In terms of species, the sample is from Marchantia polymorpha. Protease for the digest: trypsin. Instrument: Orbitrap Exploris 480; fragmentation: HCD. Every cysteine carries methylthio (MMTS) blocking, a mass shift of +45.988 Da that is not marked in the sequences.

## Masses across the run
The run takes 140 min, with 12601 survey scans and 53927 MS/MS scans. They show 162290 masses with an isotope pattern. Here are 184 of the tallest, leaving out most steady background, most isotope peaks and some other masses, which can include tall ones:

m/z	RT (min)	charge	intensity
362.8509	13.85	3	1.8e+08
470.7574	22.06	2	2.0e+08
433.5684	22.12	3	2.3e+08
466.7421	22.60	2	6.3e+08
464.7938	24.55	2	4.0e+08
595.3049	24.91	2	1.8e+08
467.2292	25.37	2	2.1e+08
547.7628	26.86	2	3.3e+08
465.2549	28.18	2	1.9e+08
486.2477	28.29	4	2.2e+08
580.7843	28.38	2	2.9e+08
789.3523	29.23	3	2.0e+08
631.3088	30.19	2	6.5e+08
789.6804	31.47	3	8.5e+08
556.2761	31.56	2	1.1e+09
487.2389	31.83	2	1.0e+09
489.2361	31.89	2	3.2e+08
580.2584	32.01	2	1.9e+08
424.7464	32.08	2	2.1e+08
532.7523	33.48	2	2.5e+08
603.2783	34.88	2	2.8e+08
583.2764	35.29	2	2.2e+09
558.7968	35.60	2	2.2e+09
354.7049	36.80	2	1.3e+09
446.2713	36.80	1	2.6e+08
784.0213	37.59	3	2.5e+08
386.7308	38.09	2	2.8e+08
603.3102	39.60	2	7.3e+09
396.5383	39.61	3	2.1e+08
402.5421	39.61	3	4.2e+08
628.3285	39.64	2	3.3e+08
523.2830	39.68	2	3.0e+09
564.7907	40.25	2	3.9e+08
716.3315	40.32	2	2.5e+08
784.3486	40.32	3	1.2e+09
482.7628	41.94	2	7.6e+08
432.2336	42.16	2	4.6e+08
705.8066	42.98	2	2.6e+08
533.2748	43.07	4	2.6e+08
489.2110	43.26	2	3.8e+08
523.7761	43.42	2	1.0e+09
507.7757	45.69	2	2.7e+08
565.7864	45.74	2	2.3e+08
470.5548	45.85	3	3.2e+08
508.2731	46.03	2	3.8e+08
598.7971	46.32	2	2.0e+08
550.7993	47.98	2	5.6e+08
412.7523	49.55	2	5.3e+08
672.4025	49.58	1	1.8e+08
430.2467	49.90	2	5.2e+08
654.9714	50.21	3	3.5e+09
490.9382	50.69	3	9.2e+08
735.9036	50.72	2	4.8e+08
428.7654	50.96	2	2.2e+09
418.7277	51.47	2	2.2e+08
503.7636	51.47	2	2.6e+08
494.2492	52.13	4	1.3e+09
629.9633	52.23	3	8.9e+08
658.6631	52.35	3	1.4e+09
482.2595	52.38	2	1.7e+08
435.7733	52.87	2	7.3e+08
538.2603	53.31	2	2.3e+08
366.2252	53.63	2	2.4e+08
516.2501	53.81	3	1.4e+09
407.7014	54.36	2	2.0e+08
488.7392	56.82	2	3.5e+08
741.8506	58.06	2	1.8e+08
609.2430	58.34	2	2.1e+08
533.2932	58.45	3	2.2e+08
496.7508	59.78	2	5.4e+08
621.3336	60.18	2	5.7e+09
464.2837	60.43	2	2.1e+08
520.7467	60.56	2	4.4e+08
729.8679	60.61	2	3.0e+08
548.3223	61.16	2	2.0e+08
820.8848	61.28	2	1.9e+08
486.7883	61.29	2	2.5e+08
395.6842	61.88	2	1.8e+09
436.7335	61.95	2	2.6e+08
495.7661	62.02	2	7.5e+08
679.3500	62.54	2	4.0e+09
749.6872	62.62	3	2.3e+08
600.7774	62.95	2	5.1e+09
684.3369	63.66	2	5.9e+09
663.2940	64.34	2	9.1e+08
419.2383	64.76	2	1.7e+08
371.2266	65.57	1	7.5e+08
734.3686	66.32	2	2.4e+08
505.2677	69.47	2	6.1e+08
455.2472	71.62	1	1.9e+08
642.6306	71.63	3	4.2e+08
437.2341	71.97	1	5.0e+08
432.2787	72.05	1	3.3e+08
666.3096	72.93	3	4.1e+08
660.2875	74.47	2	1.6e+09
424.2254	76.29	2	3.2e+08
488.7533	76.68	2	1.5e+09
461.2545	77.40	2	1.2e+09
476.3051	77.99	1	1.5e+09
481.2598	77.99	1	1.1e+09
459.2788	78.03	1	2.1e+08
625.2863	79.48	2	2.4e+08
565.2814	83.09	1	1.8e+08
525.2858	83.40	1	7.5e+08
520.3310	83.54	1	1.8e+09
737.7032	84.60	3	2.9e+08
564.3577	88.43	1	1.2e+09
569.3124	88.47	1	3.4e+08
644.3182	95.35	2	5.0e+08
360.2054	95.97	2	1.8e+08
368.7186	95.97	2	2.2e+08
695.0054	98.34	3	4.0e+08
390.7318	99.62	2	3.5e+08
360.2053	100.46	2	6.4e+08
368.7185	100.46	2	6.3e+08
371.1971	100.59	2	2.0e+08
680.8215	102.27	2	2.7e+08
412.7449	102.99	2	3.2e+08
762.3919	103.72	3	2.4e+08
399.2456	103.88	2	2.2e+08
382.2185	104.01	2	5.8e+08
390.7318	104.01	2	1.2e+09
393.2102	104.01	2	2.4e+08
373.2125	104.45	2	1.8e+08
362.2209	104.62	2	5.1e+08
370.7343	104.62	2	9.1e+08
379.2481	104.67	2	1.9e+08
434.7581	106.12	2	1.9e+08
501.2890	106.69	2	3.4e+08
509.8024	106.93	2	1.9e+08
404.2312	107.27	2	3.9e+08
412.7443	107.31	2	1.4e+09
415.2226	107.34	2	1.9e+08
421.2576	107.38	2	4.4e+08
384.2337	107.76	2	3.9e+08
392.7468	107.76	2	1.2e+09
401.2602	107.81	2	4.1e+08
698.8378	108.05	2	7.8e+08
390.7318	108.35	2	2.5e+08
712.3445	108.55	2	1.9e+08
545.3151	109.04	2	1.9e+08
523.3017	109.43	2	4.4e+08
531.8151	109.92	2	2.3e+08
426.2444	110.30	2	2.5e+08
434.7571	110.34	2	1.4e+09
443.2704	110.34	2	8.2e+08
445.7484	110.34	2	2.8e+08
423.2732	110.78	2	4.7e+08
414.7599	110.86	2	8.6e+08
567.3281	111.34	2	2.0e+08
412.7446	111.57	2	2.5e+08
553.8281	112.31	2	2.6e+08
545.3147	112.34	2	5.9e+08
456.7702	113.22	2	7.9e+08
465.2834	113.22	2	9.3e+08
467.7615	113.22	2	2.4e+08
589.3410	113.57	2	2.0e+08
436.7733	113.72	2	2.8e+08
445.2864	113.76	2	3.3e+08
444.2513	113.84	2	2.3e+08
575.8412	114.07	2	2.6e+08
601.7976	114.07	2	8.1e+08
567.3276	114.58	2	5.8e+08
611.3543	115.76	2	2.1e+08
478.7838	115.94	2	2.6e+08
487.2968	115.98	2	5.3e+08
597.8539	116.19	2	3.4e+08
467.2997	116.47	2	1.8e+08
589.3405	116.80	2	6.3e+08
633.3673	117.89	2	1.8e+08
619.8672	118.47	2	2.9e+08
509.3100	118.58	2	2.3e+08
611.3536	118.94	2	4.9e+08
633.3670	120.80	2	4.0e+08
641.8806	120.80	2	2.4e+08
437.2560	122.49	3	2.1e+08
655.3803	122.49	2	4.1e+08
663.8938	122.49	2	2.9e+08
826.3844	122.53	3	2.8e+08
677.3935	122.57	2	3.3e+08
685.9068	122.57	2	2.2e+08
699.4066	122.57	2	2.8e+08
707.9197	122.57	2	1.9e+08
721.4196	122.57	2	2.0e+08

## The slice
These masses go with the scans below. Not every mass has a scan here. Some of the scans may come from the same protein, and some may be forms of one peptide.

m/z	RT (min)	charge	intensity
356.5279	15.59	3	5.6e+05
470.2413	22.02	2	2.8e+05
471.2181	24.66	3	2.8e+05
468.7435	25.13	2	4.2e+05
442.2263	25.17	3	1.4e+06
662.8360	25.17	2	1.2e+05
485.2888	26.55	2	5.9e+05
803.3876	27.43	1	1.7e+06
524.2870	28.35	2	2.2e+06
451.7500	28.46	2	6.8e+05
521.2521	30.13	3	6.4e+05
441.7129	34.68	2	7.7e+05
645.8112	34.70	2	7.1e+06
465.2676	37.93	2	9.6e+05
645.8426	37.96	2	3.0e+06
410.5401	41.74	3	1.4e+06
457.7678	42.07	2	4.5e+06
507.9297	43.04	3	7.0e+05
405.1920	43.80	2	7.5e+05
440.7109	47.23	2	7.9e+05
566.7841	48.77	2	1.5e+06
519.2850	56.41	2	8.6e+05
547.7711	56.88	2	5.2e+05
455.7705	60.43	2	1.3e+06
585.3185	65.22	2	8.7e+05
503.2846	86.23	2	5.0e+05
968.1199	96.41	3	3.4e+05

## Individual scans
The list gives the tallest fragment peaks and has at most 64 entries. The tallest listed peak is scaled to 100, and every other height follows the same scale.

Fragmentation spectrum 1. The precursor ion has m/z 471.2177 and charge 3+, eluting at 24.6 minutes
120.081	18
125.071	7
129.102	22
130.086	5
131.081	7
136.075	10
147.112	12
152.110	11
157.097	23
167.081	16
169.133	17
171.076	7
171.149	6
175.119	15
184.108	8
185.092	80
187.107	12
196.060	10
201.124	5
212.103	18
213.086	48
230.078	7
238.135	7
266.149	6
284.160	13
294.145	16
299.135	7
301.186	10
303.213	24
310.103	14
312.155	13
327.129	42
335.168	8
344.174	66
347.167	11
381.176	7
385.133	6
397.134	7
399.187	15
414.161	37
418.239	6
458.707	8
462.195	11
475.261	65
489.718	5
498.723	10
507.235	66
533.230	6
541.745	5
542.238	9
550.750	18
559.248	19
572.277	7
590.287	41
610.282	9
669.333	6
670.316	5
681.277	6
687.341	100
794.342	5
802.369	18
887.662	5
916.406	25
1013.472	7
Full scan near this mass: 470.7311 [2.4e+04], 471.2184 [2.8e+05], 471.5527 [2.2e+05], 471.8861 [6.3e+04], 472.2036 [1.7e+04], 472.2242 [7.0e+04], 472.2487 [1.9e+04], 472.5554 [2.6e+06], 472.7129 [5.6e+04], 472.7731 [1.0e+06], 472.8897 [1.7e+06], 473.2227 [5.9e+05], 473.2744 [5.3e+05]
Sequences that fit:
#1 DPVSPNDPDGDRK [0.99]
Source protein: Small acidic protein-like domain-containing protein (AXG93_2841s1210, A0A176WR45)
Peaks accounted for:
- 129.102: y1-H2O
- 130.086: y1-NH3
- 147.112: y1
- 152.110: y2++
- 184.108: int. PN-CO
- 185.092: a2
- 187.107: int. VS
- 212.103: int. PN
- 213.086: b2
- 230.078: int. ND
- 238.135: y4++
- 284.160: a3
- 294.145: b3-H2O
- 299.135: int. SPN
- 303.213: y2
- 312.155: b3
- 327.129: int. PND
- 335.168: y6-H2O++
- 344.174: y6++
- 381.176: b4-H2O
- 385.133: int. DPDG
- 399.187: b4
- 414.161: int. SPND
- 418.239: y3
- 458.707: y8++
- 475.261: y4
- 498.723: y9-NH3++
- 507.235: y9++
- 541.745: y10-H2O++
- 542.238: y10-NH3++
- 550.750: y10++
- 572.277: y5-H2O
- 590.287: y5
- 610.282: b6
- 669.333: y6-H2O
- 670.316: y6-NH3
- 687.341: y6
- 802.369: y7
- 916.406: y8
- 1013.472: y9

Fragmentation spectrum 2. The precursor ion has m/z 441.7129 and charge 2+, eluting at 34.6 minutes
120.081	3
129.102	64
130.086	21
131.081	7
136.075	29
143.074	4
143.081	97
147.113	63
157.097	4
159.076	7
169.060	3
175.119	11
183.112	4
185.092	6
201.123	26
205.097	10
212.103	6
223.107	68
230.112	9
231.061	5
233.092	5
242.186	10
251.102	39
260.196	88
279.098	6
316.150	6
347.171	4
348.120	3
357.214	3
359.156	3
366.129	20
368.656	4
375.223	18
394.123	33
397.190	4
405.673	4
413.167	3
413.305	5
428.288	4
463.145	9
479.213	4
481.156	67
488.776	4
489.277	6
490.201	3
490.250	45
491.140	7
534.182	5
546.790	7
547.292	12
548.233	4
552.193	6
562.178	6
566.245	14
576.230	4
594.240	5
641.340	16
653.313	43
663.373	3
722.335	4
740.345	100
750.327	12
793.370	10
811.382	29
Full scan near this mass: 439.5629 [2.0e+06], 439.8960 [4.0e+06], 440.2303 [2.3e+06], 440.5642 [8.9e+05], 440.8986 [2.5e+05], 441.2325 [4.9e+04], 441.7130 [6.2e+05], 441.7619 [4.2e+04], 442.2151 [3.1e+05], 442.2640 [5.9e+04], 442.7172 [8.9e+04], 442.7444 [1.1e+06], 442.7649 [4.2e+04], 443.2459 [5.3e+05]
Sequences that fit:
#1 AASYDDIK [0.99]
Source protein: a variant or close relative of Glyceraldehyde-3-phosphate dehydrogenase (Mp_6g02290, A0AAF6BMP3)
Peaks accounted for:
- 129.102: y1-H2O
- 130.086: y1-NH3
- 131.081: int. AS-CO
- 136.075: immonium Y
- 143.081: b2
- 147.113: y1
- 159.076: int. AS
- 212.103: b3-H2O
- 223.107: int. SY-CO
- 230.112: b3
- 231.061: int. DD
- 233.092: int. SY-H2O
- 242.186: y2-H2O
- 251.102: int. SY
- 260.196: y2
- 279.098: int. YD
- 348.120: int. SYD-H2O
- 357.214: y3-H2O
- 366.129: int. SYD
- 375.223: y3
- 394.123: int. YDD
- 397.190: y7-H2O++
- 481.156: int. SYDD
- 490.250: y4
- 653.313: y5
- 722.335: y6-H2O
- 740.345: y6
- 793.370: y7-H2O
- 811.382: y7

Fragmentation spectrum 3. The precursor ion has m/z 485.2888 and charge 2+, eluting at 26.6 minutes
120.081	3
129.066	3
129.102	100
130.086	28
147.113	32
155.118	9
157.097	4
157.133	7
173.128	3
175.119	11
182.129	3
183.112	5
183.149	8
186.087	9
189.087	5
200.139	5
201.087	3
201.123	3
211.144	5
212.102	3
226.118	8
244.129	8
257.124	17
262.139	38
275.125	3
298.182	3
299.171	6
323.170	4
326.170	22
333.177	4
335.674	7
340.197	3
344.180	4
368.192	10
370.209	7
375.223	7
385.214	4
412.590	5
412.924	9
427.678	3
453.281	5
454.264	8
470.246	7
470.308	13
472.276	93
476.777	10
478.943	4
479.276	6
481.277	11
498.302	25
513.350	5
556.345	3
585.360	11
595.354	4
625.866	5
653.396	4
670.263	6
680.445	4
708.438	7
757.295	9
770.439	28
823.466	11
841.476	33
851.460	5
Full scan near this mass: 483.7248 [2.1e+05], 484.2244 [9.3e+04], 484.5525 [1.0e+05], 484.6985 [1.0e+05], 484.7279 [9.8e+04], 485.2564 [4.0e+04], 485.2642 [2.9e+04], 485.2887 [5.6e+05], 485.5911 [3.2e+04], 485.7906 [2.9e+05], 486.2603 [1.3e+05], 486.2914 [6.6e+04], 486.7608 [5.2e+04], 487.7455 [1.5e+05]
Sequences that fit:
#1 KAGQIPLDK [0.99]
Source protein: VWFA domain-containing protein (Mp_4g20620, A0AAF6BC13)
Peaks accounted for:
- 129.066: int. AG
- 129.102: y1-H2O
- 130.086: y1-NH3
- 147.113: y1
- 182.129: b2-H2O
- 183.112: b2-NH3
- 183.149: int. IP-CO
- 186.087: int. GQ
- 200.139: b2
- 211.144: int. IP
- 244.129: y2-H2O
- 257.124: int. AGQ
- 262.139: y2
- 298.182: b6++
- 299.171: int. GQI
- 326.170: int. PLD
- 368.192: b4-NH3
- 370.209: int. AGQI
- 375.223: y3
- 454.264: y4-H2O
- 470.308: a5
- 472.276: y4
- 476.777: precursor-NH3++
- 481.277: b5-NH3
- 498.302: b5
- 585.360: y5
- 595.354: b6
- 680.445: a7
- 708.438: b7
- 770.439: y7
- 823.466: b8
- 841.476: y8

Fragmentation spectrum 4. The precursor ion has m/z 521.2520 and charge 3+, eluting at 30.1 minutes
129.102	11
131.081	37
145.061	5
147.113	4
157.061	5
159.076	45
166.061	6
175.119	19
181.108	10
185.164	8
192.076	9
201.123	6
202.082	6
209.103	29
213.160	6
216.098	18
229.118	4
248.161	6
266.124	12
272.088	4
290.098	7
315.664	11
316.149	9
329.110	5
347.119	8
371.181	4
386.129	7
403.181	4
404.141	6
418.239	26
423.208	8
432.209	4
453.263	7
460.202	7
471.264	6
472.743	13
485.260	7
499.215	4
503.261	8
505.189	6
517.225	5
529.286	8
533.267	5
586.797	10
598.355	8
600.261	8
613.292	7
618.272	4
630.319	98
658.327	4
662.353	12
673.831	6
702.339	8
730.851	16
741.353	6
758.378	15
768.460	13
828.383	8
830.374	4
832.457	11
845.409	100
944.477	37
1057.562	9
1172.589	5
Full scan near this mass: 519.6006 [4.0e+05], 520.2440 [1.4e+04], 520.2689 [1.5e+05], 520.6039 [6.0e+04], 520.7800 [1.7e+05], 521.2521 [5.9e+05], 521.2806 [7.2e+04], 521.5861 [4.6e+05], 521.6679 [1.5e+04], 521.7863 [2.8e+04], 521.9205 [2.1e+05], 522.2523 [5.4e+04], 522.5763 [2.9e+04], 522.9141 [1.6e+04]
Sequences that fit:
#1 TGGSSDLVSQPDKDR [0.99]
Source protein: Small acidic protein-like domain-containing protein (AXG93_2841s1210, A0A176WR45)
Peaks accounted for:
- 131.081: a2
- 145.061: int. GS
- 159.076: b2
- 175.119: y1
- 185.164: int. LV-CO
- 201.123: int. DL-CO
- 202.082: int. GGS
- 213.160: int. LV
- 216.098: b3
- 229.118: int. DL
- 272.088: int. SSD-H2O
- 290.098: int. SSD
- 315.664: y5++
- 316.149: int. SDL
- 347.119: int. GSSD
- 371.181: y6-NH3++
- 403.181: int. SSDL
- 418.239: y3
- 423.208: y7++
- 472.743: y8++
- 505.189: b6
- 529.286: y9++
- 533.267: y4
- 586.797: y10++
- 600.261: b7-H2O
- 613.292: y5-NH3
- 618.272: b7
- 630.319: y5
- 673.831: y12++
- 702.339: y13++
- 730.851: y14++
- 741.353: y6-NH3
- 758.378: y6
- 828.383: y7-NH3
- 845.409: y7
- 944.477: y8
- 1057.562: y9
- 1172.589: y10

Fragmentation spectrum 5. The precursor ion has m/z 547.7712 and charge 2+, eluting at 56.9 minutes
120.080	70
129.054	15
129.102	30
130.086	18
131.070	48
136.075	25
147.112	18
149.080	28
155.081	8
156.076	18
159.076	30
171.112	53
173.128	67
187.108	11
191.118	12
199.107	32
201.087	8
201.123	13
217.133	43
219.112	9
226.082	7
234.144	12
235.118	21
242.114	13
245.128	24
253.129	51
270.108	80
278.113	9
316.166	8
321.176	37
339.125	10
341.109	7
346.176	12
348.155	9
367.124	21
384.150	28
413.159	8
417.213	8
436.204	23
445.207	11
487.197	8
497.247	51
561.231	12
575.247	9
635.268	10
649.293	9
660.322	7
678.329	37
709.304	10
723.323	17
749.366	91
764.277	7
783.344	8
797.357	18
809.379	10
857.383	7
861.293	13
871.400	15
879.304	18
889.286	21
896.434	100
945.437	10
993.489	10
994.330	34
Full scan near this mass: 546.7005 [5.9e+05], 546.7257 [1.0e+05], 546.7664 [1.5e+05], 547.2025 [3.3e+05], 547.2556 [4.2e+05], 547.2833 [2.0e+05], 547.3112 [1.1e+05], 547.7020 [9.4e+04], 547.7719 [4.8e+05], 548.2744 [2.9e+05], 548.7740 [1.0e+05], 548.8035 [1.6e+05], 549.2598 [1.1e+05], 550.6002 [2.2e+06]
Sequences that fit:
#1 TPFAEIDSSK [0.99]
Source protein: Ferredoxin--nitrite reductase, chloroplastic (Mp_3g24720, A0AAF6B4F9)
Peaks accounted for:
- 120.080: immonium F
- 129.102: y1-H2O
- 130.086: y1-NH3
- 147.112: y1
- 171.112: a2
- 199.107: b2
- 234.144: y2
- 316.166: int. PFA
- 321.176: y3
- 346.176: b3
- 348.155: int. FAE
- 417.213: b4
- 436.204: y4
- 445.207: int. PFAE
- 497.247: y9++
- 660.322: y6-H2O
- 678.329: y6
- 749.366: y7
- 896.434: y8
- 993.489: y9

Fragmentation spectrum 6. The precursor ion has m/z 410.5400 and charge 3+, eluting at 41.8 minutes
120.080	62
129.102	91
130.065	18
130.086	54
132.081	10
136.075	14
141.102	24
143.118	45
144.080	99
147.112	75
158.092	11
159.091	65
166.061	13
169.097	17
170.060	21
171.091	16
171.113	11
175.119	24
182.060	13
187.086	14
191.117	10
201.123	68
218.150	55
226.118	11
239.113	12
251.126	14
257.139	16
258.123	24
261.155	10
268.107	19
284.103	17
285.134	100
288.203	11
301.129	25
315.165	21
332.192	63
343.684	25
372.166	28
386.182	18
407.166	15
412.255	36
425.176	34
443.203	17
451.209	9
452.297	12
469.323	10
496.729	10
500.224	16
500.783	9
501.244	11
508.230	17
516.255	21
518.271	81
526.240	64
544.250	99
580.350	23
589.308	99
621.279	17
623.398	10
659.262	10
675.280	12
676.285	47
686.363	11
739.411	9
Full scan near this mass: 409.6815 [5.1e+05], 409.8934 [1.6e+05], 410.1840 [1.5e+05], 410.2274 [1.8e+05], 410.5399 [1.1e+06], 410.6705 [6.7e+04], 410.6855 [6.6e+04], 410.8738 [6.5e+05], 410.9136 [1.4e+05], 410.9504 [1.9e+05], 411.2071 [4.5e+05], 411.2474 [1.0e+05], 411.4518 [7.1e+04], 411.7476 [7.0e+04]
Sequences that fit:
#1 FHTTGPAWNAK [0.99]
Source protein: C-CAP/cofactor C-like domain-containing protein (AXG93_613s1030, A0A176VNS2)
Peaks accounted for:
- 120.080: immonium F
- 129.102: y1-H2O
- 130.086: y1-NH3
- 141.102: int. PA-CO
- 147.112: y1
- 159.091: immonium W
- 169.097: int. PA
- 201.123: y2-NH3
- 218.150: y2
- 226.118: int. GPA
- 239.113: int. HT
- 251.126: y4-NH3++
- 257.139: a2
- 258.123: int. AW
- 285.134: b2
- 301.129: int. WN
- 315.165: y3-NH3
- 332.192: y3
- 343.684: y6++
- 372.166: int. AWN
- 386.182: b3
- 443.203: int. AWNA
- 501.244: y4-NH3
- 516.255: a5
- 518.271: y4
- 526.240: b5-H2O
- 544.250: b5
- 589.308: y5
- 686.363: y6

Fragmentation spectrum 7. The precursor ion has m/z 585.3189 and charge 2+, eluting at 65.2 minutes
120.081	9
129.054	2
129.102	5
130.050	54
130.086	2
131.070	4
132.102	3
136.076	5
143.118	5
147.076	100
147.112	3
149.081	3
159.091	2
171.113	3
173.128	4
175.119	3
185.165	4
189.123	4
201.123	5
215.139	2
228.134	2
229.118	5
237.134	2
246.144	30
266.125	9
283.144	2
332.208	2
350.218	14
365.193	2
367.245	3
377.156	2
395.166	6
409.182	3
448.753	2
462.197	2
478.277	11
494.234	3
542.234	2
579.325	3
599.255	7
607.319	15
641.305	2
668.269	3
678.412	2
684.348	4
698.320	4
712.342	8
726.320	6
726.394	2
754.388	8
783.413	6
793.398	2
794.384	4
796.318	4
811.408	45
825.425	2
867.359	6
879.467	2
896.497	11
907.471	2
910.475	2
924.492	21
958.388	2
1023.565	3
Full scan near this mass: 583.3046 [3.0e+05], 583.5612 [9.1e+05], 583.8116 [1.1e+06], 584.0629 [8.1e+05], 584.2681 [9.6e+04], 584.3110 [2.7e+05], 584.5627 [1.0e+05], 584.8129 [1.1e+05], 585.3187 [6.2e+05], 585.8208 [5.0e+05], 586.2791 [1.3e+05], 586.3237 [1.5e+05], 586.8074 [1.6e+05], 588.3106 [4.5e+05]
Sequences that fit:
#1 IVHQEFGIVQ [0.99]
Source protein: Glyceraldehyde-3-phosphate dehydrogenase (Mp_6g02290, A0AAF6BMP3)
Peaks accounted for:
- 120.081: immonium F
- 130.050: y1-NH3
- 143.118: int. GI-CO
- 147.076: y1
- 171.113: int. GI
- 185.165: a2
- 228.134: y2-H2O
- 229.118: y2-NH3
- 237.134: int. VH
- 246.144: y2
- 266.125: int. HQ
- 332.208: b3-H2O
- 350.218: b3
- 365.193: int. VHQ
- 377.156: int. HQE-H2O
- 395.166: int. HQE
- 462.197: int. QEFG
- 478.277: b4
- 494.234: int. VHQE
- 542.234: int. HQEF
- 579.325: a5
- 607.319: b5
- 726.394: a6
- 754.388: b6
- 783.413: a7
- 793.398: b7-H2O
- 794.384: b7-NH3
- 811.408: b7
- 896.497: a8
- 907.471: b8-NH3
- 924.492: b8
- 1023.565: b9

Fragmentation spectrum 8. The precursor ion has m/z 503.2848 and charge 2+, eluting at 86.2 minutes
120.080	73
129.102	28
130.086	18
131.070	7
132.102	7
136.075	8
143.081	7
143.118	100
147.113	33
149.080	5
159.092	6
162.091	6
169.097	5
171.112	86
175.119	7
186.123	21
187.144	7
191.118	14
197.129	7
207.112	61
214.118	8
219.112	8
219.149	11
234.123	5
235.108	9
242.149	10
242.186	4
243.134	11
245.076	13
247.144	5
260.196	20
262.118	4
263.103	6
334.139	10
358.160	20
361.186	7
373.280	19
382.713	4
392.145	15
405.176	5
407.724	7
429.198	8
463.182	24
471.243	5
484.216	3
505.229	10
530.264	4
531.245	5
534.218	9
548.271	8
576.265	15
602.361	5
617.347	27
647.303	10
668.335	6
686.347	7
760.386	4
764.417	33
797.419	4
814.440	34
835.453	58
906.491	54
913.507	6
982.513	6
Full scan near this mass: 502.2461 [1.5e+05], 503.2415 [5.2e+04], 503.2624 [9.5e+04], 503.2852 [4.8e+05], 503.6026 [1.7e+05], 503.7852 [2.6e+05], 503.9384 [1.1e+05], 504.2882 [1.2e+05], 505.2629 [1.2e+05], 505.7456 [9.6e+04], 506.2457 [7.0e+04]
Sequences that fit:
#1 VAAFDELLK [0.99]
Source protein: C-CAP/cofactor C-like domain-containing protein (AXG93_613s1030, A0A176VNS2)
Peaks accounted for:
- 120.080: immonium F
- 129.102: y1-H2O
- 130.086: y1-NH3
- 143.081: int. AA
- 143.118: a2
- 147.113: y1
- 171.112: b2
- 191.118: int. AF-CO
- 219.112: int. AF
- 235.108: int. FD-CO
- 242.149: b3
- 242.186: y2-H2O
- 243.134: int. EL
- 245.076: int. DE
- 260.196: y2
- 263.103: int. FD
- 334.139: int. AFD
- 358.160: int. DEL
- 373.280: y3
- 382.713: y6++
- 392.145: int. FDE
- 405.176: int. AAFD
- 463.182: int. AFDE
- 471.243: int. DELL
- 505.229: int. FDEL
- 617.347: y5
- 764.417: y6
- 835.453: y7
- 906.491: y8

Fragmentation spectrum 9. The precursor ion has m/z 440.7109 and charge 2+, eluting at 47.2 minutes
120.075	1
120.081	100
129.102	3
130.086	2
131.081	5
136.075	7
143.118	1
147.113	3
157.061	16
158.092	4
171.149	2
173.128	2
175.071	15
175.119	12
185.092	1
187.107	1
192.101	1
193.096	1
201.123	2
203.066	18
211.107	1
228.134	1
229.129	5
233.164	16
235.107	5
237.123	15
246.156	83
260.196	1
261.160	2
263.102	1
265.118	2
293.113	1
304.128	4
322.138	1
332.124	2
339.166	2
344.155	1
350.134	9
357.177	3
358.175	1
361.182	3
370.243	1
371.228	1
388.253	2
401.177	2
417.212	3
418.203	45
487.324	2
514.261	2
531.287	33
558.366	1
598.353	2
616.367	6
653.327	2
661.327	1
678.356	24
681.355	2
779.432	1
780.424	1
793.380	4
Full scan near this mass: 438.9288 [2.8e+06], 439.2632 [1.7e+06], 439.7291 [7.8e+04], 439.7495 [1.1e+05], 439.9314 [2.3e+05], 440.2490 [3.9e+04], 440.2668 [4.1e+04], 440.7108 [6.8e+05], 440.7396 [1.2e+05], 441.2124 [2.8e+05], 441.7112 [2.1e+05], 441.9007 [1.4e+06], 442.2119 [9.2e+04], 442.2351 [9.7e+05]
Sequences that fit:
#1 SDFIGDAR [0.99]
Source protein: Glyceraldehyde-3-phosphate dehydrogenase (Mp_6g02290, A0AAF6BMP3)
Peaks accounted for:
- 120.081: immonium F
- 158.092: y1-NH3
- 175.071: a2
- 175.119: y1
- 203.066: b2
- 229.129: y2-NH3
- 233.164: int. FI-CO
- 235.107: int. DF-CO
- 246.156: y2
- 261.160: int. FI
- 263.102: int. DF
- 322.138: a3
- 332.124: b3-H2O
- 344.155: y3-NH3
- 350.134: b3
- 357.177: int. IGDA
- 361.182: y3
- 401.177: y4-NH3
- 418.203: y4
- 514.261: y5-NH3
- 531.287: y5
- 661.327: y6-NH3
- 678.356: y6
- 793.380: y7

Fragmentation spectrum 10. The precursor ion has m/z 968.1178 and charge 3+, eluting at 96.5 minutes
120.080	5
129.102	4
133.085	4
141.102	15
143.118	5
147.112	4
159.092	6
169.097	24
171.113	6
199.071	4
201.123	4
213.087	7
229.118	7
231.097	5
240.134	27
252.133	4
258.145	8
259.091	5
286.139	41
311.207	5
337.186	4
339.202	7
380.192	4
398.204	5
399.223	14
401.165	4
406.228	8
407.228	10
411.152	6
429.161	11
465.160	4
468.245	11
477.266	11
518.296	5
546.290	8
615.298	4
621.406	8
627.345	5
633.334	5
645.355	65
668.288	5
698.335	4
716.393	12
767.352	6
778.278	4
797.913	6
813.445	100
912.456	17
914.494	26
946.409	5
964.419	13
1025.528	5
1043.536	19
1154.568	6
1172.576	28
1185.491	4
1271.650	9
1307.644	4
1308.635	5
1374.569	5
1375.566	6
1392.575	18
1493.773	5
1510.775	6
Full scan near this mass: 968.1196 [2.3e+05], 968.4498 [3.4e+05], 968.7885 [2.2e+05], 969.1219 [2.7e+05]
Sequences that fit:
#1 DGILFSDDTPDSEPAAVEETPAPAAGTTK [0.99]
Source protein: RRM domain-containing protein (AXG93_4225s1560, A0A176WTC8)
Peaks accounted for:
- 120.080: immonium F
- 129.102: y1-H2O
- 141.102: int. PA-CO
- 143.118: int. GI-CO
- 147.112: y1
- 169.097: int. PA
- 171.113: int. GI
- 201.123: int. VE-CO
- 213.087: int. PD
- 229.118: int. VE
- 231.097: int. ET
- 240.134: int. PAA
- 258.145: a3
- 259.091: int. EE
- 286.139: b3
- 337.186: int. PAPA
- 339.202: int. PAAV
- 398.204: int. PAAGT
- 399.223: b4
- 401.165: int. TPDS
- 406.228: y4
- 407.228: y9++
- 429.161: int. DDTP
- 465.160: int. FSDD
- 468.245: int. PAAVE
- 477.266: y5
- 518.296: a5
- 546.290: b5
- 627.345: y7-H2O
- 645.355: y7
- 716.393: y8
- 813.445: y9
- 914.494: y10
- 946.409: b9-H2O
- 964.419: b9
- 1025.528: y11-H2O
- 1043.536: y11
- 1154.568: y12-H2O
- 1172.576: y12
- 1271.650: y13
- 1374.569: b13-H2O
- 1375.566: b13-H2O M+1
- 1392.575: b13
- 1510.775: y16

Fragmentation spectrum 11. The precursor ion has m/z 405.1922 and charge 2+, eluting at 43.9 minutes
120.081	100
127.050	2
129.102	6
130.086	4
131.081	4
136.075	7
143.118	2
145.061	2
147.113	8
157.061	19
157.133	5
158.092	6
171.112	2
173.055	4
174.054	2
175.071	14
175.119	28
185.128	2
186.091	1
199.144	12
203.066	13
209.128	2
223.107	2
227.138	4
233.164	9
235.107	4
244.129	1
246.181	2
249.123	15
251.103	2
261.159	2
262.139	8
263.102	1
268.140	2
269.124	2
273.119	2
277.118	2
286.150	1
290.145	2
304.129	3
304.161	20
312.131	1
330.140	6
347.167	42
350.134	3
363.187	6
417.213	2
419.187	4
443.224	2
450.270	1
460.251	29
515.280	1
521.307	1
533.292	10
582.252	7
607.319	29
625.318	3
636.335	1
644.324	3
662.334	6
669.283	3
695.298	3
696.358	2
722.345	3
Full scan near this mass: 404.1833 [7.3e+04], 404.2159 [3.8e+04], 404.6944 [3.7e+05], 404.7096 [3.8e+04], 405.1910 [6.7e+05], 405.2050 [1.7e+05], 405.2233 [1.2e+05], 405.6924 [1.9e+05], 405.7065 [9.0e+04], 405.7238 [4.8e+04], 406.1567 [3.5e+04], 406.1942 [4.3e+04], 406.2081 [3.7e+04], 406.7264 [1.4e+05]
Sequences that fit:
#1 SDFIGDR [0.99]
Source protein: a variant or close relative of Glyceraldehyde-3-phosphate dehydrogenase (Mp_6g02290, A0AAF6BMP3)
Peaks accounted for:
- 120.081: immonium F
- 143.118: int. IG-CO
- 145.061: int. GD-CO
- 158.092: y1-NH3
- 171.112: int. IG
- 173.055: int. GD
- 175.071: a2
- 175.119: y1
- 203.066: b2
- 233.164: int. FI-CO
- 235.107: int. DF-CO
- 261.159: int. FI
- 263.102: int. DF
- 273.119: y2-NH3
- 290.145: y2
- 304.161: y5++
- 330.140: y3-NH3
- 347.167: y3
- 350.134: b3
- 443.224: y4-NH3
- 460.251: y4
- 607.319: y5
- 722.345: y6

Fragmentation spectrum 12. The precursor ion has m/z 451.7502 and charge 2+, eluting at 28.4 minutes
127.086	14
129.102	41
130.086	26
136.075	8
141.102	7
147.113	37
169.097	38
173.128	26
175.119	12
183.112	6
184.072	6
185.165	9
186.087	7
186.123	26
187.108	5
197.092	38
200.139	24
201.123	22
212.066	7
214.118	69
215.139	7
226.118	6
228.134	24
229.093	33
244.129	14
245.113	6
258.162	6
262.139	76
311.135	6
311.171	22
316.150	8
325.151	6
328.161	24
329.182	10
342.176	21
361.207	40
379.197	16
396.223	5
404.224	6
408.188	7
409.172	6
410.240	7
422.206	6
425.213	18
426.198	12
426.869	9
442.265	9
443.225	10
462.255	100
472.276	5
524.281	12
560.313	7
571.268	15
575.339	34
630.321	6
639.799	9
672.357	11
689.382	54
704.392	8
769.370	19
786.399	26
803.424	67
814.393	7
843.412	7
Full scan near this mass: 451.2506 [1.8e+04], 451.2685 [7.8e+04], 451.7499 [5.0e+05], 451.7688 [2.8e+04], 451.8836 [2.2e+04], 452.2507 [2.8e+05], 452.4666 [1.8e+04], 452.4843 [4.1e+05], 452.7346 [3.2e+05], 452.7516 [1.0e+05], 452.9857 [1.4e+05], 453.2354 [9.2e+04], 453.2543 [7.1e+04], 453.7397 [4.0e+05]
Sequences that fit:
#1 VNNITVDK [0.99]
Source protein: C-CAP/cofactor C-like domain-containing protein (AXG93_613s1030, A0A176VNS2)
Peaks accounted for:
- 129.102: y1-H2O
- 130.086: y1-NH3
- 147.113: y1
- 173.128: int. TV-CO
- 183.112: int. TV-H2O
- 186.123: a2
- 197.092: b2-NH3
- 200.139: int. NI-CO
- 201.123: int. TV
- 214.118: b2
- 215.139: int. IT
- 228.134: int. NI
- 229.093: int. NN
- 244.129: y2-H2O
- 245.113: y2-NH3
- 262.139: y2
- 311.135: b3-NH3
- 311.171: int. NIT-H2O
- 316.150: int. TVD
- 328.161: b3
- 329.182: int. NIT
- 342.176: int. NNI
- 361.207: y3
- 443.225: int. NNIT
- 462.255: y4
- 524.281: b5-H2O
- 575.339: y5
- 672.357: y6-NH3
- 689.382: y6
- 786.399: y7-NH3
- 803.424: y7

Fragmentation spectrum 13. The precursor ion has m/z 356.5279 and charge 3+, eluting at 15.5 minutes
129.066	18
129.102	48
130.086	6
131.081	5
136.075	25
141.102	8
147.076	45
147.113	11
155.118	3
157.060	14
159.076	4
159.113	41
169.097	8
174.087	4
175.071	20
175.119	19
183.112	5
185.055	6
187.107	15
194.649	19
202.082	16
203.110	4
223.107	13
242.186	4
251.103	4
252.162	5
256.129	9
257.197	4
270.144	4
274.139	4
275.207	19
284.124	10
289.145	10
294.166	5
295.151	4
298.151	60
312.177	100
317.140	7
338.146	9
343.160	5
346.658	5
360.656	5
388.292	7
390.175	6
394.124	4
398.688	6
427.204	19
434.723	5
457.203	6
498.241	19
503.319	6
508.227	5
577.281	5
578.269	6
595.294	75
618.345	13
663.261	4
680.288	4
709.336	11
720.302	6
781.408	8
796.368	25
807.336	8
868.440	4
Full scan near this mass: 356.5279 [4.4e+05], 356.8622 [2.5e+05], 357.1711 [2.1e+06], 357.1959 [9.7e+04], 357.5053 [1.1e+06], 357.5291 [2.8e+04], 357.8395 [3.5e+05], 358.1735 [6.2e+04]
Sequences that fit:
#1 KASYDDIKK [0.99]
Source protein: Glyceraldehyde-3-phosphate dehydrogenase (Mp_6g02290, A0AAF6BMP3)
Peaks accounted for:
- 129.102: y1-H2O
- 130.086: y1-NH3
- 136.075: immonium Y
- 147.113: y1
- 183.112: b2-NH3
- 194.649: y3++
- 252.162: y4++
- 257.197: y2-H2O
- 270.144: b3-NH3
- 275.207: y2
- 388.292: y3
- 434.723: y7++
- 503.319: y4
- 618.345: y5
- 663.261: b6-NH3
- 680.288: b6
- 781.408: y6
- 868.440: y7
Likely interfering peptide: SSVSNPADHR [z=3] - b2 175.071, y1 175.119, b3 274.139, y2 312.177, y3 427.204, y4 498.241, y5 595.294, y6 709.336, y7 796.368

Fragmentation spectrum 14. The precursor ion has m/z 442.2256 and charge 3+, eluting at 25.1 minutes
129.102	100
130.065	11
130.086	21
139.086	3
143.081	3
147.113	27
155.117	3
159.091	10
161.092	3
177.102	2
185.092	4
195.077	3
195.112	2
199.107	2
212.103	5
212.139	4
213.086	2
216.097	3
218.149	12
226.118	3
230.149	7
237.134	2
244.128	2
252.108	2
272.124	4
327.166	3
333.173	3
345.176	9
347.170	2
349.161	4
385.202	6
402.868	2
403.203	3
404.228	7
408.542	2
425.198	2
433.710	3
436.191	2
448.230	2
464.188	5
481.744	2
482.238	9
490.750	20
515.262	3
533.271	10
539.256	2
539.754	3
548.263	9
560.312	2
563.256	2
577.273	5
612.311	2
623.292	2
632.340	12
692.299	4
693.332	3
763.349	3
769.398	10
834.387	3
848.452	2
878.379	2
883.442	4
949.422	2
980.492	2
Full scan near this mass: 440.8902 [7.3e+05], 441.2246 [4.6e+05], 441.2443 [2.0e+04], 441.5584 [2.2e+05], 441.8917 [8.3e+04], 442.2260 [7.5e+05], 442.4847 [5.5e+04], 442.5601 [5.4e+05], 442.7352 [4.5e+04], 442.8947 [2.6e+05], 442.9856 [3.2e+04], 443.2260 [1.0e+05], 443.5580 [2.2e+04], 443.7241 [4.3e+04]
Sequences that fit:
#1 TKDPNHVEWAK [0.99]
Source protein: C-CAP/cofactor C-like domain-containing protein (AXG93_613s1030, A0A176VNS2)
Peaks accounted for:
- 129.102: y1-H2O
- 130.086: y1-NH3
- 147.113: y1
- 159.091: immonium W
- 185.092: int. DP-CO
- 212.103: int. PN
- 212.139: b2-H2O
- 213.086: int. DP
- 218.149: y2
- 230.149: b2
- 237.134: int. HV
- 244.128: int. KD
- 252.108: int. NH
- 327.166: b3-H2O
- 345.176: b3
- 347.170: b6++
- 349.161: int. PNH
- 385.202: y6++
- 404.228: y3
- 408.542: y10+++
- 425.198: b4-NH3
- 433.710: y7-NH3++
- 448.230: int. PNHV
- 464.188: int. DPNH
- 481.744: y8-H2O++
- 482.238: y8-NH3++
- 490.750: y8++
- 515.262: y4-H2O
- 533.271: y4
- 539.754: y9-NH3++
- 548.263: y9++
- 577.273: int. PNHVE
- 612.311: y10++
- 632.340: y5
- 693.332: b6
- 763.349: int. PNHVEW
- 769.398: y6
- 883.442: y7
- 980.492: y8

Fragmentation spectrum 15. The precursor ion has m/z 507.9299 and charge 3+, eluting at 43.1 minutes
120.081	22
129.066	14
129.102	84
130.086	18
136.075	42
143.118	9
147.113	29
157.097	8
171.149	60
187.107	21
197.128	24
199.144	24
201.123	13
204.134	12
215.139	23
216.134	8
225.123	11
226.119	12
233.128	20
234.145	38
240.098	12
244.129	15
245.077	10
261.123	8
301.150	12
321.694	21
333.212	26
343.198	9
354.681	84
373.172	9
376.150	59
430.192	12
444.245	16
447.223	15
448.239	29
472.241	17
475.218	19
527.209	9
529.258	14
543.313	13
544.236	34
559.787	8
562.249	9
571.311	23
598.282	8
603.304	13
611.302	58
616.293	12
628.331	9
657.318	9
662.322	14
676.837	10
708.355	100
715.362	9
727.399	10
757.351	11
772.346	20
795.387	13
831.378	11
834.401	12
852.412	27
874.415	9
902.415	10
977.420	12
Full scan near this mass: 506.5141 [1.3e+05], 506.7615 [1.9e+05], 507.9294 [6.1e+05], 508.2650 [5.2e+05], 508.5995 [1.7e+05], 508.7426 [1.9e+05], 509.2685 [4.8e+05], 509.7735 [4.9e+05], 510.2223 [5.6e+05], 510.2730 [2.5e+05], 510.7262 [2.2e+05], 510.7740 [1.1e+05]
Sequences that fit:
#1 VVKDEVGSPYDVSK [0.99]
Source protein: Small acidic protein-like domain-containing protein (AXG93_2841s1210, A0A176WR45)
Peaks accounted for:
- 129.102: y1-H2O
- 130.086: y1-NH3
- 136.075: immonium Y
- 147.113: y1
- 157.097: int. VG
- 171.149: a2
- 187.107: int. VS
- 199.144: b2
- 216.134: y2-H2O
- 233.128: int. PY-CO
- 234.145: y2
- 244.129: int. KD
- 245.077: int. DE
- 261.123: int. PY
- 333.212: y3
- 343.198: int. VKD
- 354.681: y6++
- 373.172: int. KDE
- 376.150: int. PYD
- 448.239: y4
- 472.241: int. VKDE
- 475.218: int. PYDV
- 529.258: b10-NH3++
- 543.313: a5
- 562.249: int. PYDVS
- 571.311: b5
- 598.282: y11++
- 611.302: y5
- 662.322: y12++
- 708.355: y6
- 727.399: b7
- 795.387: y7
- 834.401: y8-H2O
- 852.412: y8

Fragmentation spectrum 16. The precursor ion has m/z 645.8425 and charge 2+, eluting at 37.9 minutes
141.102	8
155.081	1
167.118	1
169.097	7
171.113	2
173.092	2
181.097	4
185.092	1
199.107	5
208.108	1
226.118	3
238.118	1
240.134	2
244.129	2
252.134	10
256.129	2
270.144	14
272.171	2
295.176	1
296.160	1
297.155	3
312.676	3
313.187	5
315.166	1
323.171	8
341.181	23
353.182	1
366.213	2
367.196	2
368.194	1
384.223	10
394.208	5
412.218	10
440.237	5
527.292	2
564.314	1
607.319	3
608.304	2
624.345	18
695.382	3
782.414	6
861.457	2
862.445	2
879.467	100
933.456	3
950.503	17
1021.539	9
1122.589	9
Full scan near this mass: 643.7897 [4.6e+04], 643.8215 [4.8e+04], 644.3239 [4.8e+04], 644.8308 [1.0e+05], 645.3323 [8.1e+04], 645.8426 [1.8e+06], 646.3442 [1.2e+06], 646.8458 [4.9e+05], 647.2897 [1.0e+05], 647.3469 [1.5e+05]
Sequences that fit:
#1 APTAAPSAPPSAPR [0.99]
Source protein: C-CAP/cofactor C-like domain-containing protein (AXG93_613s1030, A0A176VNS2)
Peaks accounted for:
- 141.102: a2
- 155.081: int. TA-H2O
- 169.097: b2
- 171.113: int. PT-CO
- 173.092: int. TA
- 181.097: int. PT-H2O
- 185.092: int. PS
- 199.107: int. PT
- 226.118: int. TAA-H2O
- 238.118: int. APS-H2O
- 240.134: int. AAP
- 244.129: int. TAA
- 252.134: b3-H2O
- 256.129: int. APS
- 270.144: b3
- 272.171: y2
- 313.187: a4
- 323.171: b4-H2O
- 341.181: b4
- 353.182: int. PSAP
- 384.223: a5
- 394.208: b5-H2O
- 412.218: b5
- 440.237: y9++
- 527.292: y5
- 607.319: y6-NH3
- 624.345: y6
- 695.382: y7
- 782.414: y8
- 862.445: y9-NH3
- 879.467: y9
- 950.503: y10
- 1021.539: y11
- 1122.589: y12

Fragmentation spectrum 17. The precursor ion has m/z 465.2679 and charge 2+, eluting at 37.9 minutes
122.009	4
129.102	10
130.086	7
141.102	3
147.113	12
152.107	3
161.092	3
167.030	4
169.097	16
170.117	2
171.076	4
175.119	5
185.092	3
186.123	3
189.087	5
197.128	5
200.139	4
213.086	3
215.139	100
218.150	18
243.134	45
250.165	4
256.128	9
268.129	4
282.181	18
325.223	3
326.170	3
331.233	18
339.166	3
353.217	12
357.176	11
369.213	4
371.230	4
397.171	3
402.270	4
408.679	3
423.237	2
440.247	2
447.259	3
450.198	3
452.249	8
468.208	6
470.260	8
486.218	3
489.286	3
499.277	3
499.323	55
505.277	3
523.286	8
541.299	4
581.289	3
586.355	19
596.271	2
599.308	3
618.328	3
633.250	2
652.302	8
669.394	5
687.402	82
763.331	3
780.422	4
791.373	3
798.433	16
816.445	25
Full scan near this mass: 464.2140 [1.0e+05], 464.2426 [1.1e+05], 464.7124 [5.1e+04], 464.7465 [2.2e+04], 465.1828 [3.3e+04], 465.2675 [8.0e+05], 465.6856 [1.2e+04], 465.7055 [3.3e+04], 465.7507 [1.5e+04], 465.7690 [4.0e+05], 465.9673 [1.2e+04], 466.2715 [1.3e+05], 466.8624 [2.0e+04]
Sequences that fit:
#1 LETSPALAK [0.99]
Source protein: C-CAP/cofactor C-like domain-containing protein (AXG93_613s1030, A0A176VNS2)
Peaks accounted for:
- 129.102: y1-H2O
- 130.086: y1-NH3
- 141.102: int. PA-CO
- 147.113: y1
- 161.092: int. TS-CO
- 169.097: int. PA
- 171.076: int. TS-H2O
- 185.092: int. SP
- 189.087: int. TS
- 200.139: y2-H2O
- 215.139: a2
- 218.150: y2
- 243.134: b2
- 250.165: y5++
- 256.128: int. SPA
- 282.181: int. PAL
- 326.170: b3-H2O
- 331.233: y3
- 353.217: int. PALA
- 357.176: int. TSPA
- 369.213: int. SPAL
- 402.270: y4
- 499.323: y5
- 581.289: b6-H2O
- 586.355: y6
- 599.308: b6
- 669.394: y7-H2O
- 687.402: y7
- 798.433: y8-H2O
- 816.445: y8

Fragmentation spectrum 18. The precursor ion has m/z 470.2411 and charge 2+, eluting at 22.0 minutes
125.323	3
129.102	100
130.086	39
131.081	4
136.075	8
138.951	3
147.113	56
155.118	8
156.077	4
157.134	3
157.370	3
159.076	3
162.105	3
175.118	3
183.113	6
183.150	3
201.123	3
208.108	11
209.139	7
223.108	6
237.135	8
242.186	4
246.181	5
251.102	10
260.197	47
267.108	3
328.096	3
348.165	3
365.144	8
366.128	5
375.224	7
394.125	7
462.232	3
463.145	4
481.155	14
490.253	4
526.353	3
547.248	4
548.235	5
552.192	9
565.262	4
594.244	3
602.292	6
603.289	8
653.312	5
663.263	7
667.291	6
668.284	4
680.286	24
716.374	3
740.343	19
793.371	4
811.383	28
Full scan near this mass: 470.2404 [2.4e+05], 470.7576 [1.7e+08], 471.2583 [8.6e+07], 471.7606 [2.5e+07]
Compared with scan 13, the neutral mass is about 128.09 Da lighter. Recurring here: scan 13's b6 and y1. Moved by the same mass: scan 13's y3 to 260.197 (y2 here), y4 to 375.224 (y3 here), y5 to 490.253 (y4 here), y6 to 653.312 (y5 here), y7 to 740.343 (y6 here).
Sequences that fit:
#1 KASYDDIK [0.99]
Source protein: Glyceraldehyde-3-phosphate dehydrogenase (Mp_6g02290, A0AAF6BMP3)
Peaks accounted for:
- 129.102: y1-H2O
- 130.086: y1-NH3
- 131.081: int. AS-CO
- 136.075: immonium Y
- 147.113: y1
- 159.076: int. AS
- 183.113: b2-NH3
- 223.108: int. SY-CO
- 242.186: y2-H2O
- 251.102: int. SY
- 260.197: y2
- 366.128: int. SYD
- 375.224: y3
- 394.125: int. YDD
- 481.155: int. SYDD
- 490.253: y4
- 547.248: b5-H2O
- 548.235: b5-NH3
- 565.262: b5
- 653.312: y5
- 663.263: b6-NH3
- 680.286: b6
- 740.343: y6
- 793.371: b7
- 811.383: y7

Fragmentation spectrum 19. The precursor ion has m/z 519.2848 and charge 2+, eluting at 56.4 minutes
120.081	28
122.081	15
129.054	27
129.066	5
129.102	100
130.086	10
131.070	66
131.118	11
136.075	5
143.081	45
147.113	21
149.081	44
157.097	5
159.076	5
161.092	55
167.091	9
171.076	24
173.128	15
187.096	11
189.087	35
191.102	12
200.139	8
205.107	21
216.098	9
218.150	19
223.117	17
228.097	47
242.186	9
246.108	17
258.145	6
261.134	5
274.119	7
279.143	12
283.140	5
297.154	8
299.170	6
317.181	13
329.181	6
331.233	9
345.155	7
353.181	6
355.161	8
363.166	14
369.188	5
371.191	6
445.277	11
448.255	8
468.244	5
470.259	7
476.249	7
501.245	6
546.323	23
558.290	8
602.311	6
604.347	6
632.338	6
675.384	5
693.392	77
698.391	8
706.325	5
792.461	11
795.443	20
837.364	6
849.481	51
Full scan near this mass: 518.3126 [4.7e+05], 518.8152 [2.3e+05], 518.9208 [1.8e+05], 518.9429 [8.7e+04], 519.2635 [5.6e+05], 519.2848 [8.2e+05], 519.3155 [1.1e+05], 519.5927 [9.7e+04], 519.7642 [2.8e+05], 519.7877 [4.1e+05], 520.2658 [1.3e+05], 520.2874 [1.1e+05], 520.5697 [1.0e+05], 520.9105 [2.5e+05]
Sequences that fit:
#1 STGVFTNIAK [0.99]
Source protein: Glyceraldehyde-3-phosphate dehydrogenase (Mp_6g02290, A0AAF6BMP3)
Peaks accounted for:
- 120.081: immonium F
- 129.102: y1-H2O
- 130.086: y1-NH3
- 147.113: y1
- 157.097: int. GV
- 159.076: int. TG
- 161.092: a2
- 171.076: b2-H2O
- 189.087: b2
- 200.139: y2-H2O
- 216.098: int. TN
- 218.150: y2
- 228.097: b3-H2O
- 246.108: b3
- 258.145: int. TGV
- 299.170: int. NIA
- 329.181: int. TNI
- 331.233: y3
- 345.155: int. FTN-H2O
- 363.166: int. FTN
- 445.277: y4
- 476.249: int. FTNI
- 546.323: y5
- 675.384: y6-H2O
- 693.392: y6
- 792.461: y7
- 849.481: y8

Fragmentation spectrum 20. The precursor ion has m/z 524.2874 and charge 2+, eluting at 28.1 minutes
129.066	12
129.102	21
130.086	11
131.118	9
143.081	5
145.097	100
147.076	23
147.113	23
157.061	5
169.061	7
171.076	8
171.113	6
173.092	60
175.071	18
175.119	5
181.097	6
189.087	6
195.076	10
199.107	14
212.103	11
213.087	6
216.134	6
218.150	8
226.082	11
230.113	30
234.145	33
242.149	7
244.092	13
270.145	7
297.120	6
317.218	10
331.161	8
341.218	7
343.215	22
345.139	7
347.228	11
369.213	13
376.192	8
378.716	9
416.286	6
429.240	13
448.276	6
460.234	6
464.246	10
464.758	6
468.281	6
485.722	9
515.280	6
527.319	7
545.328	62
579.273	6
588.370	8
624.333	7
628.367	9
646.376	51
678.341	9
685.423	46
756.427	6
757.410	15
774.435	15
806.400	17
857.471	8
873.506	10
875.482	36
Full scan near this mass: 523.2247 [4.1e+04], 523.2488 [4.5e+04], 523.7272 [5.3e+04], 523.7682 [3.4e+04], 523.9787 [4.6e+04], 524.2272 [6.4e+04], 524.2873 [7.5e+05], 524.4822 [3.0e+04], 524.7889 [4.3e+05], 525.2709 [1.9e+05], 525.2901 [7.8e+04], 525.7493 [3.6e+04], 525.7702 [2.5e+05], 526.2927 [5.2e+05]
Sequences that fit:
#1 TATQTPTISK [0.99]
Source protein: Glyceraldehyde-3-phosphate dehydrogenase (Mp_6g02290, A0AAF6BMP3)
Peaks accounted for:
- 129.102: y1-H2O
- 130.086: y1-NH3
- 145.097: a2
- 147.113: y1
- 171.113: int. TP-CO
- 173.092: b2
- 181.097: int. TP-H2O
- 199.107: int. TP
- 212.103: int. TQ-H2O
- 216.134: y2-H2O
- 230.113: int. TQ
- 234.145: y2
- 331.161: int. TQT
- 347.228: y3
- 378.716: y7-H2O++
- 429.240: y8-H2O++
- 448.276: y4
- 464.758: y9-H2O++
- 515.280: precursor-H2O++
- 527.319: y5-H2O
- 545.328: y5
- 628.367: y6-H2O
- 646.376: y6
- 756.427: y7-H2O
- 757.410: y7-NH3
- 774.435: y7
- 857.471: y8-H2O
- 875.482: y8

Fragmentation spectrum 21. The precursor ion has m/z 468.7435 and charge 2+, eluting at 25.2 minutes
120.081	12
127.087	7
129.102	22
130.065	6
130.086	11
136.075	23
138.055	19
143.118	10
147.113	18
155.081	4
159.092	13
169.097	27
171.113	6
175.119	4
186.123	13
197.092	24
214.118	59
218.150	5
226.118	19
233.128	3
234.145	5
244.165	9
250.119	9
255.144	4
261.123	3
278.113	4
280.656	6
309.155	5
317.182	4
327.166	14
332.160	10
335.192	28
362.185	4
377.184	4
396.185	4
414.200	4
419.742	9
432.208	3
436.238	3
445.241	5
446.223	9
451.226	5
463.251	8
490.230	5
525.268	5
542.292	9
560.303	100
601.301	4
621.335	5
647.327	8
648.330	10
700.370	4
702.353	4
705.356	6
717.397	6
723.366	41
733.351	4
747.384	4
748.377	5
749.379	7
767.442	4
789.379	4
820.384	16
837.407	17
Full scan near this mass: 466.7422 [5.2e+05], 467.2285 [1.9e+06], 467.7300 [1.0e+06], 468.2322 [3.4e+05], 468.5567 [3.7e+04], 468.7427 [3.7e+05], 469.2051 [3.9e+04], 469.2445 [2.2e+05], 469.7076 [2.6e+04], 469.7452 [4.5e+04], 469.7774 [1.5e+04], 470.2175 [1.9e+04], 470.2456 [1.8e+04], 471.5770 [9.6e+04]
Sequences that fit:
#1 VNYPQTSK [0.99]
Source protein: RRM domain-containing protein (AXG93_4225s1560, A0A176WTC8)
Peaks accounted for:
- 129.102: y1-H2O
- 130.086: y1-NH3
- 136.075: immonium Y
- 147.113: y1
- 186.123: a2
- 197.092: b2-NH3
- 214.118: b2
- 226.118: int. PQ
- 233.128: int. YP-CO
- 234.145: y2
- 250.119: int. NY-CO
- 261.123: int. YP
- 278.113: int. NY
- 280.656: y5++
- 309.155: int. PQT-H2O
- 317.182: y3-H2O
- 327.166: int. PQT
- 335.192: y3
- 362.185: y6++
- 377.184: b3
- 414.200: int. PQTS
- 445.241: y4-H2O
- 446.223: y4-NH3
- 463.251: y4
- 490.230: int. YPQT
- 542.292: y5-H2O
- 560.303: y5
- 705.356: y6-H2O
- 723.366: y6
- 820.384: y7-NH3
- 837.407: y7

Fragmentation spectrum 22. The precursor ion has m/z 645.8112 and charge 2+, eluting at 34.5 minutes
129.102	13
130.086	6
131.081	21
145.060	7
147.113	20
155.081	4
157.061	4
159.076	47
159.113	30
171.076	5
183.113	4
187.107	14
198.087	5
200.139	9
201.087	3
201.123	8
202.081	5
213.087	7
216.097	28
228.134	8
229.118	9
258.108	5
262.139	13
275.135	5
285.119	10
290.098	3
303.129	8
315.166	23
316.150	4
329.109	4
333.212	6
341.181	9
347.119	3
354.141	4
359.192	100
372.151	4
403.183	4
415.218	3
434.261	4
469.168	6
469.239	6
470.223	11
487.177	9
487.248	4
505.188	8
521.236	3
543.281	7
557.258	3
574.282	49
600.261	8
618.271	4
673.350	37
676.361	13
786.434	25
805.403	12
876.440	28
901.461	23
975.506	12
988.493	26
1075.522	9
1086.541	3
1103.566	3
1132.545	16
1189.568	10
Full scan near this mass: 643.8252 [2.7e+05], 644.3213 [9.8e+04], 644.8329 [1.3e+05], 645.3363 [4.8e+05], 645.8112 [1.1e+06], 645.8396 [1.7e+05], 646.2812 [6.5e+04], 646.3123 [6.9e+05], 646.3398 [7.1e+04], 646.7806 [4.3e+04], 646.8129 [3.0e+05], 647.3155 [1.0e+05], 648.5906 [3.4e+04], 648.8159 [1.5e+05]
Relative to scan 4, the neutral mass is about 271.13 Da lighter. The peaks in common include scan 4's b2, b3, b6 and b7. Shifted by that mass: that scan's y3 to 147.113 (y1 here), y4 to 262.139 (y2 here), y5 to 359.192 (y3 here), y6 to 487.248 (y4 here), y7 to 574.282 (y5 here).
Sequences that fit:
#1 TGGSSDLVSQPDK [0.99]
Source protein: Small acidic protein-like domain-containing protein (AXG93_2841s1210, A0A176WR45)
Peaks accounted for:
- 129.102: y1-H2O
- 130.086: y1-NH3
- 131.081: a2
- 145.060: int. GS
- 147.113: y1
- 159.076: b2
- 159.113: int. VS-CO
- 187.107: int. VS
- 198.087: b3-H2O
- 201.123: int. DL-CO
- 202.081: int. GGS
- 213.087: int. PD
- 216.097: b3
- 229.118: int. DL
- 262.139: y2
- 275.135: a4
- 285.119: b4-H2O
- 290.098: int. SSD
- 303.129: b4
- 315.166: int. VSQ
- 316.150: int. SDL
- 341.181: y3-H2O
- 347.119: int. GSSD
- 359.192: y3
- 372.151: b5-H2O
- 403.183: int. SSDL
- 415.218: int. SDLV
- 469.239: y4-H2O
- 470.223: y4-NH3
- 487.177: b6-H2O
- 487.248: y4
- 505.188: b6
- 557.258: y5-NH3
- 574.282: y5
- 600.261: b7-H2O
- 618.271: b7
- 673.350: y6
- 786.434: y7
- 901.461: y8
- 988.493: y9
- 1075.522: y10
- 1132.545: y11
- 1189.568: y12

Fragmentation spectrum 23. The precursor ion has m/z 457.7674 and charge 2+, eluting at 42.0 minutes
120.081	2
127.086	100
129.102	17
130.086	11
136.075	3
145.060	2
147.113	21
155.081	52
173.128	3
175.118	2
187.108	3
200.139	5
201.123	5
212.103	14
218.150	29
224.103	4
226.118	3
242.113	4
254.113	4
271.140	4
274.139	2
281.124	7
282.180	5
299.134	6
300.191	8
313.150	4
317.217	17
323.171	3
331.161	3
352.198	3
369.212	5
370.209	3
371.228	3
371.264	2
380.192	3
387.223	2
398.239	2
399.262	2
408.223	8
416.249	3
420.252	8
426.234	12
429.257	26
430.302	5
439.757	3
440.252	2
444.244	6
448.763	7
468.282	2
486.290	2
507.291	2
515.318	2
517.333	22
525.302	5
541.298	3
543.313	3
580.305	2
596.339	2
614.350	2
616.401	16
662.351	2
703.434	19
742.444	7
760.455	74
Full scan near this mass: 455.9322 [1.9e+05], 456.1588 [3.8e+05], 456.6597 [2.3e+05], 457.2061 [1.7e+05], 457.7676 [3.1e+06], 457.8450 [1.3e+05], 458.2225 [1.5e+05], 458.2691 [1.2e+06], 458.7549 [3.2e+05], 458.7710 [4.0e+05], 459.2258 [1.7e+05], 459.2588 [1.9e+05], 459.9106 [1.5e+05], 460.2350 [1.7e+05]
Sequences that fit:
#1 GPGSVSLVAK [0.99]
Source protein: VWFA domain-containing protein (Mp_4g20620, A0AAF6BC13)
Peaks accounted for:
- 127.086: a2
- 129.102: y1-H2O
- 130.086: y1-NH3
- 145.060: int. GS
- 147.113: y1
- 155.081: b2
- 187.108: int. SV
- 200.139: y2-H2O
- 201.123: y2-NH3
- 212.103: b3
- 218.150: y2
- 224.103: int. PGS-H2O
- 242.113: int. PGS
- 271.140: a4
- 274.139: int. SVS
- 281.124: b4-H2O
- 299.134: b4
- 300.191: y3-NH3
- 317.217: y3
- 331.161: int. GSVS
- 371.228: int. SLVA
- 380.192: b5-H2O
- 387.223: int. SVSL
- 399.262: int. VSLV
- 420.252: y9-H2O++
- 429.257: y9++
- 430.302: y4
- 448.763: precursor-H2O++
- 517.333: y5
- 541.298: int. PGSVSL
- 580.305: b7-H2O
- 616.401: y6
- 703.434: y7
- 742.444: y8-H2O
- 760.455: y8

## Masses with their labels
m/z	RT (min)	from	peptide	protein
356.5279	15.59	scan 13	KASYDDIKK	Glyceraldehyde-3-phosphate dehydrogenase (A0AAF6BMP3)
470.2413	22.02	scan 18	KASYDDIK	Glyceraldehyde-3-phosphate dehydrogenase (A0AAF6BMP3)
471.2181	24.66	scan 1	DPVSPNDPDGDRK	Small acidic protein-like domain-containing protein (A0A176WR45)
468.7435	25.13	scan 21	VNYPQTSK	RRM domain-containing protein (A0A176WTC8)
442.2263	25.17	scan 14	TKDPNHVEWAK	C-CAP/cofactor C-like domain-containing protein (A0A176VNS2)
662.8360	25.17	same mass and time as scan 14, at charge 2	TKDPNHVEWAK	C-CAP/cofactor C-like domain-containing protein (A0A176VNS2)
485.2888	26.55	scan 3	KAGQIPLDK	VWFA domain-containing protein (A0AAF6BC13)
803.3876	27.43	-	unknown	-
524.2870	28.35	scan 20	TATQTPTISK	Glyceraldehyde-3-phosphate dehydrogenase (A0AAF6BMP3)
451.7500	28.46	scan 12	VNNITVDK	C-CAP/cofactor C-like domain-containing protein (A0A176VNS2)
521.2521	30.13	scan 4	TGGSSDLVSQPDKDR	Small acidic protein-like domain-containing protein (A0A176WR45)
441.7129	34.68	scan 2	AASYDDIK	a variant or close relative of Glyceraldehyde-3-phosphate dehydrogenase (A0AAF6BMP3)
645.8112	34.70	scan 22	TGGSSDLVSQPDK	Small acidic protein-like domain-containing protein (A0A176WR45)
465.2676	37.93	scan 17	LETSPALAK	C-CAP/cofactor C-like domain-containing protein (A0A176VNS2)
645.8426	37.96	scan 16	APTAAPSAPPSAPR	C-CAP/cofactor C-like domain-containing protein (A0A176VNS2)
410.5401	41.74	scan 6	FHTTGPAWNAK	C-CAP/cofactor C-like domain-containing protein (A0A176VNS2)
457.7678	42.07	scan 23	GPGSVSLVAK	VWFA domain-containing protein (A0AAF6BC13)
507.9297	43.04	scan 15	VVKDEVGSPYDVSK	Small acidic protein-like domain-containing protein (A0A176WR45)
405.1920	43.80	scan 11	SDFIGDR	a variant or close relative of Glyceraldehyde-3-phosphate dehydrogenase (A0AAF6BMP3)
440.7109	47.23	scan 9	SDFIGDAR	Glyceraldehyde-3-phosphate dehydrogenase (A0AAF6BMP3)
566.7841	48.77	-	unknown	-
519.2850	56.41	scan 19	STGVFTNIAK	Glyceraldehyde-3-phosphate dehydrogenase (A0AAF6BMP3)
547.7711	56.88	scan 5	TPFAEIDSSK	Ferredoxin--nitrite reductase, chloroplastic (A0AAF6B4F9)
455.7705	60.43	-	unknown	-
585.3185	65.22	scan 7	IVHQEFGIVQ	Glyceraldehyde-3-phosphate dehydrogenase (A0AAF6BMP3)
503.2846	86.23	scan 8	VAAFDELLK	C-CAP/cofactor C-like domain-containing protein (A0A176VNS2)
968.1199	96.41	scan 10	DGILFSDDTPDSEPAAVEETPAPAAGTTK	RRM domain-containing protein (A0A176WTC8)

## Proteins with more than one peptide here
- Scans 1, 4, 15 and 22: 4 peptides of Small acidic protein-like domain-containing protein (AXG93_2841s1210, A0A176WR45). These scans cover residues 433-445, 637-650 and 660-674 of its 961 residues.
- Scans 2, 7, 9, 11, 13, 18, 19 and 20: 8 peptides of Glyceraldehyde-3-phosphate dehydrogenase (Mp_6g02290, A0AAF6BMP3) or of its close relatives.
- Scans 3 and 23: 2 peptides of VWFA domain-containing protein (Mp_4g20620, A0AAF6BC13). These scans cover residues 281-290 and 597-605 of its 773 residues.
- Scans 6, 8, 12, 14, 16 and 17: 6 peptides of C-CAP/cofactor C-like domain-containing protein (AXG93_613s1030, A0A176VNS2). These scans cover residues 25-33, 65-73, 200-210, 227-237, 251-264 and 409-416 of its 520 residues.
- Scans 10 and 21: 2 peptides of RRM domain-containing protein (AXG93_4225s1560, A0A176WTC8). These scans cover residues 82-110 and 182-189 of its 332 residues.